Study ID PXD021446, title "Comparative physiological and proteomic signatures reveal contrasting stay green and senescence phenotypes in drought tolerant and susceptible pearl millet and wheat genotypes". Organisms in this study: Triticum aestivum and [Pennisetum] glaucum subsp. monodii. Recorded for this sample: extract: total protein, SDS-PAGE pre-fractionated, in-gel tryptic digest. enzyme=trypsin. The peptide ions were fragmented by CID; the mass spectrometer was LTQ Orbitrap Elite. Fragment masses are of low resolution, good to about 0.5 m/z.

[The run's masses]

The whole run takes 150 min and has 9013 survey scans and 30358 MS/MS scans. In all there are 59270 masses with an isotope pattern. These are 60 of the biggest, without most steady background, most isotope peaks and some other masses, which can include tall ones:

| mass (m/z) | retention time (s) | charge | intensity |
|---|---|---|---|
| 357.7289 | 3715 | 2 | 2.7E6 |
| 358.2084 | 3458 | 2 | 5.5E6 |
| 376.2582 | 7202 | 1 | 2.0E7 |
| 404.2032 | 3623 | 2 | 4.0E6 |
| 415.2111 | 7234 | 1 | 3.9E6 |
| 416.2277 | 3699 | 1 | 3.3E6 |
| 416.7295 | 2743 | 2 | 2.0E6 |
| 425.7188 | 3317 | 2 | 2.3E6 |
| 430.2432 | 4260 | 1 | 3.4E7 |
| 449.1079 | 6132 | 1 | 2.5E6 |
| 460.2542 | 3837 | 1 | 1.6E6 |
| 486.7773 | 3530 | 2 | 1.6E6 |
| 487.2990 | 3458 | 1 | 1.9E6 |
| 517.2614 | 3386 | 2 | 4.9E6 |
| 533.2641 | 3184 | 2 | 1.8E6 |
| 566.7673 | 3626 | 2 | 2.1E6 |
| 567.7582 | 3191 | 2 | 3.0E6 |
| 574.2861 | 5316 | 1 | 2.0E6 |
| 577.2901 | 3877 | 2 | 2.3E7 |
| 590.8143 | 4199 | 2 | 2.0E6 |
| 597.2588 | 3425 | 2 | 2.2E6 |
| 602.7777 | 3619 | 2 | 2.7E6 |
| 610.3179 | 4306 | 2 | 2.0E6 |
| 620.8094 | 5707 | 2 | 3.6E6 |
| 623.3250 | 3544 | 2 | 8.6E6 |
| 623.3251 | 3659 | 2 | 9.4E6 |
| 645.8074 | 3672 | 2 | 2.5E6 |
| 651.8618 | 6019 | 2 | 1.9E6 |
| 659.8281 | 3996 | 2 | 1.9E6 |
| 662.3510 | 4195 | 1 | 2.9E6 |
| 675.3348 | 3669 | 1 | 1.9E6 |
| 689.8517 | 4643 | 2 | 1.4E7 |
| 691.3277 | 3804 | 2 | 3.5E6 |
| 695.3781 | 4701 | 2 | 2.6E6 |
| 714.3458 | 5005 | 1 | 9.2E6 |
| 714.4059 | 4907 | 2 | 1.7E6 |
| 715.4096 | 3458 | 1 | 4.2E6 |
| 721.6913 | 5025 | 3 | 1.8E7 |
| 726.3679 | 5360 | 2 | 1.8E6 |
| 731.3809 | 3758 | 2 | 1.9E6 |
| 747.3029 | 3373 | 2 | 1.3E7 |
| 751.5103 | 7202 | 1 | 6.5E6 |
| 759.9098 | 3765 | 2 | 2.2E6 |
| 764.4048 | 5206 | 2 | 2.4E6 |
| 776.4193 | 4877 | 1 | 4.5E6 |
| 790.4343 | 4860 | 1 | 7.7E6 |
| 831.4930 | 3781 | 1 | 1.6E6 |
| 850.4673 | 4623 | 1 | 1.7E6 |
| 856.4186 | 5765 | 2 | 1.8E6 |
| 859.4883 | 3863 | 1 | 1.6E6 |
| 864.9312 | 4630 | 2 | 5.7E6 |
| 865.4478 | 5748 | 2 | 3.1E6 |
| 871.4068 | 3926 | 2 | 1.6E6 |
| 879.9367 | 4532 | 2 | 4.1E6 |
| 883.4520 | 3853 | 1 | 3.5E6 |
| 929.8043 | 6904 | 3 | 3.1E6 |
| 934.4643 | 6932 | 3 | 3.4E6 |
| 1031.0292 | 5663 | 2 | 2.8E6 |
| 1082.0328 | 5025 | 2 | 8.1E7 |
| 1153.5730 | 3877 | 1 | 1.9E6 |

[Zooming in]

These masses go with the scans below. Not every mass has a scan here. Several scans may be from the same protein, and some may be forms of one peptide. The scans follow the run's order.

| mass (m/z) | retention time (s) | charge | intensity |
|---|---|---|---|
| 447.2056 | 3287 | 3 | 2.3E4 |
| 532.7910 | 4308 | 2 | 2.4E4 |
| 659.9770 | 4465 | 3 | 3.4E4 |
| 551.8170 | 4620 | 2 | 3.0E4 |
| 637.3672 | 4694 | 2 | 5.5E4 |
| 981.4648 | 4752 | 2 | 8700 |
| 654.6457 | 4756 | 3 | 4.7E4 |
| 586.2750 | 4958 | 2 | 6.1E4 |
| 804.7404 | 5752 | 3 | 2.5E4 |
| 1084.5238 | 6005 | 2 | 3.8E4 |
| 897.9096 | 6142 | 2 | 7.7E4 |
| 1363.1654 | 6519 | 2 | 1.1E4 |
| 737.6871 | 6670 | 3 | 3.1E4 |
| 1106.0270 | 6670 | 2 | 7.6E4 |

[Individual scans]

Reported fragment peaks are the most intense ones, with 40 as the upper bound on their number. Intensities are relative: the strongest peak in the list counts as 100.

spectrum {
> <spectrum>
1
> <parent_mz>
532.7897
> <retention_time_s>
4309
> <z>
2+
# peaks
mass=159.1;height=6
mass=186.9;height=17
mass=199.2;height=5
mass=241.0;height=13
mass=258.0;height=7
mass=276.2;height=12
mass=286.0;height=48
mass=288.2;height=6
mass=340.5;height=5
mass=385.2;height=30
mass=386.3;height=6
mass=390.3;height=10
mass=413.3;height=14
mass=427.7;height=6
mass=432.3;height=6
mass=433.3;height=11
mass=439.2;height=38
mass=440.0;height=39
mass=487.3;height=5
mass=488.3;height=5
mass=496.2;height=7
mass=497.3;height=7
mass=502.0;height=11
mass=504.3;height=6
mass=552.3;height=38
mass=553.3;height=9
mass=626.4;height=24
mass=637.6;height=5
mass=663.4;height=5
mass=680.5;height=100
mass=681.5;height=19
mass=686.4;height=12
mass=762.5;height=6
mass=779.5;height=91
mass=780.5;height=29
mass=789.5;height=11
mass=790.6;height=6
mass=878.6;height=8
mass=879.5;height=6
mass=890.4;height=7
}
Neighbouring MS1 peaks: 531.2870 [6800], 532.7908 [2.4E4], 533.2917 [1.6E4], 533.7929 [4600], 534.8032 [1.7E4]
Likeliest peptide: DAVVQLYTR [0.99]
Peak assignments: a2 at 159.1; b2 at 186.9; y2 at 276.2; b3 at 286.0; b4 at 385.2; b4 iso1 at 386.3; y6(2+) at 390.3; y3 at 439.2; y7(2+) at 440.0; b5-NH3 at 496.2; y4 at 552.3; y4 iso1 at 553.3; b6 at 626.4; y5-NH3 at 663.4; y5 at 680.5; y5 iso1 at 681.5; y6-NH3 at 762.5; y6 at 779.5; y6 iso1 at 780.5; b7 at 789.5; b7 iso1 at 790.6; y7 at 878.6; y7 iso1 at 879.5; b8 at 890.4

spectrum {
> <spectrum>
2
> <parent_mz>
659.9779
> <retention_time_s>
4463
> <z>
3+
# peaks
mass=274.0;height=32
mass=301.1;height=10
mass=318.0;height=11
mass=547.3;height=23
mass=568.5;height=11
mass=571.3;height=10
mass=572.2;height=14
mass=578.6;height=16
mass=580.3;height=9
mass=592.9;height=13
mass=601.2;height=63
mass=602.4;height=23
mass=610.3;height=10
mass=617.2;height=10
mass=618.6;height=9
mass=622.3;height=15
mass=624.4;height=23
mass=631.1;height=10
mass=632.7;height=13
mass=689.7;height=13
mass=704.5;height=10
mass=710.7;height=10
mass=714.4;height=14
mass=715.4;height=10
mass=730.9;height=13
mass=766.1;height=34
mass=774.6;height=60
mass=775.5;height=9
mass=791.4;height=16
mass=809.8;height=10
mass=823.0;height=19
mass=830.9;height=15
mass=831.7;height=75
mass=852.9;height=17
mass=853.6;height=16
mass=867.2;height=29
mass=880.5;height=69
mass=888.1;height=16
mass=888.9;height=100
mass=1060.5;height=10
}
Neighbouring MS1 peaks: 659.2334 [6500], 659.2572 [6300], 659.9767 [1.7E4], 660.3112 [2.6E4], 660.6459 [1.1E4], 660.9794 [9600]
Likeliest peptide: AMDLSM[+15.9949]K[+43.0058]HQYLPDDVR [0.80]; other [0.20]
Peak assignments: y2 at 274.0; y5(2+) or b3-NH3 at 301.1; b3 at 318.0; y9(2+) at 572.2; y14(3+) at 592.9; y5 at 601.2; y5 iso1 at 602.4; b10(2+) at 632.7; b11(2+) at 689.7; y6 at 714.4; y11(2+) at 730.9; y12(2+) at 774.6; y13(2+) at 830.9; b14(2+) at 852.9; y14(2+) at 888.9

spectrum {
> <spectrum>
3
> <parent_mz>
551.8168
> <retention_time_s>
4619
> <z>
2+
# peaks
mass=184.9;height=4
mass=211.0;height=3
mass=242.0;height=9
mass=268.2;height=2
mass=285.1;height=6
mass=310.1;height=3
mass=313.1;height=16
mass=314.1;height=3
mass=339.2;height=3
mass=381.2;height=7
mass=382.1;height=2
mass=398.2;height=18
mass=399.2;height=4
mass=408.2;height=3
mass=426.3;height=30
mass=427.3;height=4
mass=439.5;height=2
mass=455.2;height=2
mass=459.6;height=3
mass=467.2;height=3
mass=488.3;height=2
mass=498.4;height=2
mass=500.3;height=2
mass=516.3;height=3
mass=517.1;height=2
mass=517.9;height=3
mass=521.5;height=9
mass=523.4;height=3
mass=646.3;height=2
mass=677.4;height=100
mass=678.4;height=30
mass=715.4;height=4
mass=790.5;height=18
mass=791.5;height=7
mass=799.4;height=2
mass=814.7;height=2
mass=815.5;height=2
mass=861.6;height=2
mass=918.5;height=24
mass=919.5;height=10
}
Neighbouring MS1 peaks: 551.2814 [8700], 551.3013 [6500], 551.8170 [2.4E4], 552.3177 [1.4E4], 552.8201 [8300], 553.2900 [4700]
Likeliest peptide: ALGALPLYER [0.99]
Peak assignments: b3 at 242.0; a4 at 285.1; b4 at 313.1; y5(2+) at 339.2; a5 at 398.2; b5-H2O at 408.2; b5 at 426.3; b5 iso1 at 427.3; y3 at 467.2; y9(2+) at 516.3; b6 at 523.4; y5 at 677.4; y5 iso1 at 678.4; y6 at 790.5; y6 iso1 at 791.5; b8 at 799.4; y7 at 861.6; y8 at 918.5; y8 iso1 at 919.5

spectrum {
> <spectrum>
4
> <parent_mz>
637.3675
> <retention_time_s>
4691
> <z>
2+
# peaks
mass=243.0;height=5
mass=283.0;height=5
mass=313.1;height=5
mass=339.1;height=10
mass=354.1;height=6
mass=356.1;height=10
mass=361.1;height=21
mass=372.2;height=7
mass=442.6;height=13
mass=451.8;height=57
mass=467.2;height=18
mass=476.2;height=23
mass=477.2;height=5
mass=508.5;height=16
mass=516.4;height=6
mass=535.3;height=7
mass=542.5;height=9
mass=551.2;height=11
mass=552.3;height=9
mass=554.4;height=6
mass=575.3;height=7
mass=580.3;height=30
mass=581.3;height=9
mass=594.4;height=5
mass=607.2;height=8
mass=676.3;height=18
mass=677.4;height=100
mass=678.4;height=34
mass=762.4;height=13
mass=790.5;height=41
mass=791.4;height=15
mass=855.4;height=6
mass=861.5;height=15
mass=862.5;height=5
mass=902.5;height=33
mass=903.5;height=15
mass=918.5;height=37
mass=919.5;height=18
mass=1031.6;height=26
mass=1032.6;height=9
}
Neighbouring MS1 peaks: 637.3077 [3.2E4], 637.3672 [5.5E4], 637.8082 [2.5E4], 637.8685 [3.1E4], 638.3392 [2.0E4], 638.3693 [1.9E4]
Compared with scan 3, this peptide measures about 171.10 Da heavier. Shared peaks include that scan's y3, y5, y6, y7, y8 and y9(2+).
Likeliest peptide: K[+43.0058]ALGALPLYER [0.80]; [+43.0058]-KALGALPLYER [0.10]
Peak assignments (first sequence): b2 at 243.0; b3-NH3 or y5(2+) at 339.1; b3 at 356.1; y3 at 467.2; y9(2+) at 516.4; y4 at 580.3; y4 iso1 at 581.3; b7-H2O at 676.3; y5 at 677.4; y5 iso1 at 678.4; y6 at 790.5; y6 iso1 at 791.4; y7 at 861.5; y7 iso1 at 862.5; y8 at 918.5; y8 iso1 at 919.5; y9 at 1031.6; y9 iso1 at 1032.6

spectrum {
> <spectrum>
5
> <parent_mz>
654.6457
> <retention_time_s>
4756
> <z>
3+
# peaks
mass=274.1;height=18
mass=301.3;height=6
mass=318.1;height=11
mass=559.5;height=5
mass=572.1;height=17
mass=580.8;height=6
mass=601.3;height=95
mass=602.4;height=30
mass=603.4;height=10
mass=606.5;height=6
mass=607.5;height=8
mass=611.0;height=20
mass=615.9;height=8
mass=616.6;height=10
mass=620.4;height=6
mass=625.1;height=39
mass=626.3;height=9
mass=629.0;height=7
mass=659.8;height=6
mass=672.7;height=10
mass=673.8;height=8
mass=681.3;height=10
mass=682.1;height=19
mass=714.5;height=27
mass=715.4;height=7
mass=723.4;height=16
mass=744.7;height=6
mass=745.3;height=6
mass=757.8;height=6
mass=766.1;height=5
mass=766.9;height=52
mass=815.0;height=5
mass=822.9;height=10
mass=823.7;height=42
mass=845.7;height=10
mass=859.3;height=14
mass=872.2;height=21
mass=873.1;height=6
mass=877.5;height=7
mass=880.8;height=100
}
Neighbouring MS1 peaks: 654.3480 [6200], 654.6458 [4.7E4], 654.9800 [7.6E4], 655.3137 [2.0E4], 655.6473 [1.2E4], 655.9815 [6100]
Likeliest peptide: AMDLSMK[+43.0058]HQYLPDDVR [0.85]; other [0.15]
Peak assignments: y2 at 274.1; y5(2+) at 301.3; b3 at 318.1; y9(2+) at 572.1; y5 at 601.3; y5 iso1 at 602.4; b10-H2O(2+) at 615.9; b10(2+) at 625.1; b11(2+) at 681.3; y6 at 714.5; y6 iso1 at 715.4; y13(2+) at 822.9; y7 at 877.5; y14(2+) at 880.8

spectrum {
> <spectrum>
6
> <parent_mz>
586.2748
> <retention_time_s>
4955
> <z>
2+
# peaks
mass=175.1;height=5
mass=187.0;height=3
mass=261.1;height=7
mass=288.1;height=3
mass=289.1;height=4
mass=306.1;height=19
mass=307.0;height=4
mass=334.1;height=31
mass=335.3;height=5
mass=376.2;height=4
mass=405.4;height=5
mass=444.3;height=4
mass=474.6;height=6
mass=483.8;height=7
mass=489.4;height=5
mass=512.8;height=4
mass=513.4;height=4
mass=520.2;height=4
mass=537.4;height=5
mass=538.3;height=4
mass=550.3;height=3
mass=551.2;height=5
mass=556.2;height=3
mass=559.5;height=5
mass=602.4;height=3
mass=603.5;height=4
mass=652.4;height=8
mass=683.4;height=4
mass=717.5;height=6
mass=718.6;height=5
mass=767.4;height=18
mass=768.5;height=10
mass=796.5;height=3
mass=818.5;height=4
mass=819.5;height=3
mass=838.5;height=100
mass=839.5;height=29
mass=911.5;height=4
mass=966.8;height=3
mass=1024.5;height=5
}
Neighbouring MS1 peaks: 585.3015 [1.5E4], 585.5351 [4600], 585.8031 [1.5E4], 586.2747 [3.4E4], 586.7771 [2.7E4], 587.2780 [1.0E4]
Likeliest peptide: FWADYIDNK [0.99]
Peak assignments: y2 at 261.1; a2 at 306.1; b2 at 334.1; y3 at 376.2; b3 at 405.4; y4 at 489.4; y8(2+) at 512.8; b4 at 520.2; y5 at 652.4; b5 at 683.4; y6 at 767.4; y6 iso1 at 768.5; b6 at 796.5; y7 at 838.5; y7 iso1 at 839.5; b7 at 911.5; y8 at 1024.5

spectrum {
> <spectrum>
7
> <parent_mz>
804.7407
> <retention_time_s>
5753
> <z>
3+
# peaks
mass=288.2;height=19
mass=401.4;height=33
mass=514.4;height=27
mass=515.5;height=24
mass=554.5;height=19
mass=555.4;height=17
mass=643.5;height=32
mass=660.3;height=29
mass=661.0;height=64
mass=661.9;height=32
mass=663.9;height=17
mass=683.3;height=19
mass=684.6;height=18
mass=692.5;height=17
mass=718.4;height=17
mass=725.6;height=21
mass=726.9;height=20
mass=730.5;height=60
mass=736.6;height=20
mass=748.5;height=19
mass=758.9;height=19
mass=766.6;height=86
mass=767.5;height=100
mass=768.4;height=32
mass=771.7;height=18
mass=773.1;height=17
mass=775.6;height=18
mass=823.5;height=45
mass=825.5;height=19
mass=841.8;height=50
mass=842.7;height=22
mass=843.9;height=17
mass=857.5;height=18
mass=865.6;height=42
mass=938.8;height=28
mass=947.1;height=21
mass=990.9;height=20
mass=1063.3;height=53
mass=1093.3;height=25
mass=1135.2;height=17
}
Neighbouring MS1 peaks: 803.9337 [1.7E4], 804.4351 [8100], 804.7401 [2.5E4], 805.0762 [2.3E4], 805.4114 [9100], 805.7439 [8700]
Likeliest peptide: GVAYEYSEQNLEQK[+43.0058]SELLLR [0.35]; other [0.65]
Peak assignments: y2 at 288.2; y3 at 401.4; y4 at 514.4; y5 at 643.5; b6 at 683.3; y11-H2O(2+) at 684.6; b12(2+) at 692.5; y6 at 730.5; y12-H2O(2+) at 748.5; b14(2+) at 841.8; y14(2+) at 865.6; y15(2+) at 947.1; b18(2+) at 1063.3; y17(2+) at 1093.3

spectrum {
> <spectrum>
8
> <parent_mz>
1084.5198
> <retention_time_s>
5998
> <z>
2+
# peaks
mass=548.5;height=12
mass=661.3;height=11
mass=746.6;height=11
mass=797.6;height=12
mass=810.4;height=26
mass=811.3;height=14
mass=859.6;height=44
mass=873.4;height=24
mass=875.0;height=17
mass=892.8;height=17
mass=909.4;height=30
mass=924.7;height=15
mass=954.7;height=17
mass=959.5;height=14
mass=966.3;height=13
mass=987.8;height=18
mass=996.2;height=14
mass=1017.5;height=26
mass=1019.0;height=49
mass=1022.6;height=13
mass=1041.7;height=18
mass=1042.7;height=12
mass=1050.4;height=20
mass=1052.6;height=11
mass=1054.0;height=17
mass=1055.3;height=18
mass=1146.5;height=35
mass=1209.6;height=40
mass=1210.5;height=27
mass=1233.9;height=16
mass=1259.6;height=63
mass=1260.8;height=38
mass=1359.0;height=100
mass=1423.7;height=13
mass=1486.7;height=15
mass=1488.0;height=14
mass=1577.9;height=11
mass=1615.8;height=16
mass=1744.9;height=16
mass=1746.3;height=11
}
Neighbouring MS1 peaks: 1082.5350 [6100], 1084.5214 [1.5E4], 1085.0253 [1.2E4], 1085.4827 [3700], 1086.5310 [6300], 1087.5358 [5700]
Likeliest peptide: ALTDPEKVYEIVQEEYGAN [0.98]
Peak assignments: y7 at 810.4; y7 iso1 at 811.3; y8 at 909.4; b16(2+) at 954.7; b9 at 1017.5; b18(2+) at 1019.0; y9 at 1022.6; b10 at 1146.5; b11 at 1259.6; b11 iso1 at 1260.8; b13 at 1486.7; b14 at 1615.8; b15 at 1744.9

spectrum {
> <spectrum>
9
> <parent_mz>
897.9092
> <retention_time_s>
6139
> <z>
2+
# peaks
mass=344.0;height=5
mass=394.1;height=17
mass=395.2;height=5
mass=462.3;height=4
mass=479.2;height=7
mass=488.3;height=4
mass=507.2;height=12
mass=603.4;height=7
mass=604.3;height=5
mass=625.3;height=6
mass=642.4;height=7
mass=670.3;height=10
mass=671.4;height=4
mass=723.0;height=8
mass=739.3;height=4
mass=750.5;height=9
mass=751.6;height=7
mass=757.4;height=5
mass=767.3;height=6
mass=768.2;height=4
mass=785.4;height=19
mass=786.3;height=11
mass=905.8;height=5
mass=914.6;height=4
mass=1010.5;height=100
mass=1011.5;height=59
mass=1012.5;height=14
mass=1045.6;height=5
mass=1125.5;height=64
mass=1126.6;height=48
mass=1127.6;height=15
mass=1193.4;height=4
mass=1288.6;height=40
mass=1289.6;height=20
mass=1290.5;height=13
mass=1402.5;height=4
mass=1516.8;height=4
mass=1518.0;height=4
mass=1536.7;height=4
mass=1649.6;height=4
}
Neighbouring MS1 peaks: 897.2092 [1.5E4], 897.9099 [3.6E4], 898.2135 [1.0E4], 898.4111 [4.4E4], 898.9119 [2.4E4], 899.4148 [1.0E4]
Likeliest peptide: YDDLYDPYFDLDIK [0.99]
Peak assignments: b3 at 394.1; b3 iso1 at 395.2; a4 at 479.2; y4 at 488.3; b4 at 507.2; y5 at 603.4; a5 at 642.4; b5 at 670.3; b5 iso1 at 671.4; y6 at 750.5; a6 at 757.4; b6-H2O at 767.3; b6-H2O iso1 at 768.2; b6 at 785.4; b6 iso1 at 786.3; y8 at 1010.5; y8 iso1 at 1011.5; b8 at 1045.6; y9 at 1125.5; y9 iso1 at 1126.6; y10 at 1288.6; y10 iso1 at 1289.6; b11-H2O at 1402.5; y12 at 1516.8; y12 iso1 at 1518.0

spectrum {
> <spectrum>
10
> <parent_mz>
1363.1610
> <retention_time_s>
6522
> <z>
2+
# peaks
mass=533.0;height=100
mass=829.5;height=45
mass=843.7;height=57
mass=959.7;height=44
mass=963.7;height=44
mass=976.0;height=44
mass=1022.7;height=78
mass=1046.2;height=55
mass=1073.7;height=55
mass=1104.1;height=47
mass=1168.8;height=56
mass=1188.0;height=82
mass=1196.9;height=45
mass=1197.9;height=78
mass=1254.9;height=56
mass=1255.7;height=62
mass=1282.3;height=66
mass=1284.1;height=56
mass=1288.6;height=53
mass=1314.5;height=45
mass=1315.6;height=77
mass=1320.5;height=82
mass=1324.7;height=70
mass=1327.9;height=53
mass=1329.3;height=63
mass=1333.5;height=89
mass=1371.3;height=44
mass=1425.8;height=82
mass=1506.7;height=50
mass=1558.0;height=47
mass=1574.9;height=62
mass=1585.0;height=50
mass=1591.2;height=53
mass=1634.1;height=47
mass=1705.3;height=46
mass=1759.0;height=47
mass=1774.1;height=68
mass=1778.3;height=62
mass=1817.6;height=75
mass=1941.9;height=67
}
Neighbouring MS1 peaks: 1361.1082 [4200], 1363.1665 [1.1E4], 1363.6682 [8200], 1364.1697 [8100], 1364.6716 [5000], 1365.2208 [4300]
Likeliest peptide: unknown

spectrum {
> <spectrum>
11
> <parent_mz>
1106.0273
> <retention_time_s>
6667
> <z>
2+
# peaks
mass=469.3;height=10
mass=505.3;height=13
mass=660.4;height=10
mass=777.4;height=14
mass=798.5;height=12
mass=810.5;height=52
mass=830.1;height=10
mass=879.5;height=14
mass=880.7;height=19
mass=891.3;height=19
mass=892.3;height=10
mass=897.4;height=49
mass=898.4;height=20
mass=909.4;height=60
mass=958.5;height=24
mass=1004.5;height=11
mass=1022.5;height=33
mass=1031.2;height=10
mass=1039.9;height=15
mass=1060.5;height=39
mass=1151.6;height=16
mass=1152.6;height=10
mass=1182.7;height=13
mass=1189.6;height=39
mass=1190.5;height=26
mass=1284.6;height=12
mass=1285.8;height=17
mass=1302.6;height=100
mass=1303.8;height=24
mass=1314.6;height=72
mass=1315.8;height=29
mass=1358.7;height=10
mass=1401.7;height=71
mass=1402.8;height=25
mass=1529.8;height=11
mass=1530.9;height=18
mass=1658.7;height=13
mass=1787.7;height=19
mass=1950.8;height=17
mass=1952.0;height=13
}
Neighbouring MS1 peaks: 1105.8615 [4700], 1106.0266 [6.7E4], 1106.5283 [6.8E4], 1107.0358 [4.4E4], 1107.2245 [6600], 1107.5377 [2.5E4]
Against scan 8, this peptide measures about 43.01 Da heavier. Shared peaks include that scan's y7, y8 and y9. Moved by the same mass: that scan's b9 to 1060.5, b10 to 1189.6, b11 to 1302.6, b13 to 1529.8, b14 to 1658.7.
Likeliest peptide: ALTDPEK[+43.0058]VYEIVQEEYGAN [0.90]
Peak assignments: b7 at 798.5; y7 at 810.5; b14(2+) at 830.1; b8-H2O at 879.5; y8-H2O at 891.3; b8 at 897.4; b8 iso1 at 898.4; y8 at 909.4; y9-H2O or b17(2+) at 1004.5; y9 at 1022.5; b9 at 1060.5; y10 at 1151.6; y10 iso1 at 1152.6; b10 at 1189.6; b10 iso1 at 1190.5; b11-H2O at 1284.6; b11 at 1302.6; b11 iso1 at 1303.8; y11 at 1314.6; b12 at 1401.7; b12 iso1 at 1402.8; b13 at 1529.8; b14 at 1658.7; b16 at 1950.8; b16 iso1 at 1952.0

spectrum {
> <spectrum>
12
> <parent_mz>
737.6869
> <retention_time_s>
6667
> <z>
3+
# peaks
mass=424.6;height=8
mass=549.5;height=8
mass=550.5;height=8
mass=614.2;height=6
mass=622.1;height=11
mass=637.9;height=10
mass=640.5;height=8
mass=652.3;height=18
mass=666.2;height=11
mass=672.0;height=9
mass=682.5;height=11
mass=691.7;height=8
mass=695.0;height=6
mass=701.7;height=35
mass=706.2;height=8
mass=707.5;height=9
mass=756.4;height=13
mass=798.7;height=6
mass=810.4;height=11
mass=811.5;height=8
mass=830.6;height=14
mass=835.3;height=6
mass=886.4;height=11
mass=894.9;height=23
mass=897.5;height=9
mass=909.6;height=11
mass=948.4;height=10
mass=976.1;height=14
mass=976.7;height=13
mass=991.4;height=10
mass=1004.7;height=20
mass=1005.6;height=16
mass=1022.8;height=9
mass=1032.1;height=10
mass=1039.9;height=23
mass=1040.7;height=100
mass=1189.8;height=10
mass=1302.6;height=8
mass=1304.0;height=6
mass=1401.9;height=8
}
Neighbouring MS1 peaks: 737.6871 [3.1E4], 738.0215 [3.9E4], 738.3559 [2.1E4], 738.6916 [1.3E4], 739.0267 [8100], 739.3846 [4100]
Same neutral mass as scan 11, in a different charge state and at about the same time. Shared peaks include that scan's b7, b10, b11, b12, y7, y8 and y9.
Likeliest peptide: ALTDPEK[+43.0058]VYEIVQEEYGAN [0.65]; [+43.0058]-ALTDPEKVYEIVQEEYGAN [0.15]; other [0.20]
Peak assignments (first sequence): y4 at 424.6; b11(2+) at 652.3; y6 at 682.5; b12(2+) at 701.7; b7 at 798.7; y7 at 810.4; b15(2+) at 894.9; y8 at 909.6; b16(2+) at 976.1; b17(2+) or y9-H2O at 1004.7; y9 at 1022.8; b10 at 1189.8; b11 at 1302.6; b12 at 1401.9

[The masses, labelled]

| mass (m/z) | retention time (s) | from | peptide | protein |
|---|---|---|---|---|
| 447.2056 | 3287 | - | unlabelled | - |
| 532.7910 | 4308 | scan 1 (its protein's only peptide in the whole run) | DAVVQLYTR | MPN domain-containing protein (A0A9R1ENM9) (rests on one peptide) |
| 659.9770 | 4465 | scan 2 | AMDLSM[+15.9949]K[+43.0058]HQYLPDDVR (uncertain) | Cytochrome b-c1 complex subunit 7 (A0A9R1KPK8), if the peptide is right |
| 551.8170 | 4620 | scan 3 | ALGALPLYER | Cytochrome b-c1 complex subunit 7 (A0A9R1KPK8) |
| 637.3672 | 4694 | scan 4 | K[+43.0058]ALGALPLYER (site uncertain) | Cytochrome b-c1 complex subunit 7 (A0A9R1KPK8) |
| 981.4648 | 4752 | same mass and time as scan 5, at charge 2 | AMDLSMK[+43.0058]HQYLPDDVR | Cytochrome b-c1 complex subunit 7 (A0A9R1KPK8) |
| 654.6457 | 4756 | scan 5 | AMDLSMK[+43.0058]HQYLPDDVR | Cytochrome b-c1 complex subunit 7 (A0A9R1KPK8) |
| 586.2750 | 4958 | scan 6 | FWADYIDNK | Glutathione S-transferase (A0A9R1E830) |
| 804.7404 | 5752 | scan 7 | GVAYEYSEQNLEQK[+43.0058]SELLLR (only a guess) | Glutathione S-transferase (A0A9R1E830), if the peptide is right |
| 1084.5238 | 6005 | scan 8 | ALTDPEKVYEIVQEEYGAN | Glutathione S-transferase (A0A9R1E830) |
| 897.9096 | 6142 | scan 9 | YDDLYDPYFDLDIK | Cytochrome b-c1 complex subunit 7 (A0A9R1KPK8) |
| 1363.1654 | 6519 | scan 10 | unlabelled | - |
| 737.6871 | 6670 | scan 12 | ALTDPEK[+43.0058]VYEIVQEEYGAN (uncertain) | Glutathione S-transferase (A0A9R1E830), if the peptide is right |
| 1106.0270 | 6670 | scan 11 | ALTDPEK[+43.0058]VYEIVQEEYGAN | Glutathione S-transferase (A0A9R1E830) |

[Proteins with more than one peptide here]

- Scans 3, 4, 5 and 9: 4 peptides of Cytochrome b-c1 complex subunit 7 (CFC21_068359, A0A9R1KPK8, Triticum aestivum). These scans cover residues 36-49, 70-85 and 110-120 of its 123 residues. Scan 2 may belong here too.
- Scans 6, 8 and 11: 2 peptides of Glutathione S-transferase (CFC21_020290, A0A9R1E830, Triticum aestivum). These scans cover residues 96-104 and 197-215 of its 215 residues. Scans 7 and 12 may belong here too.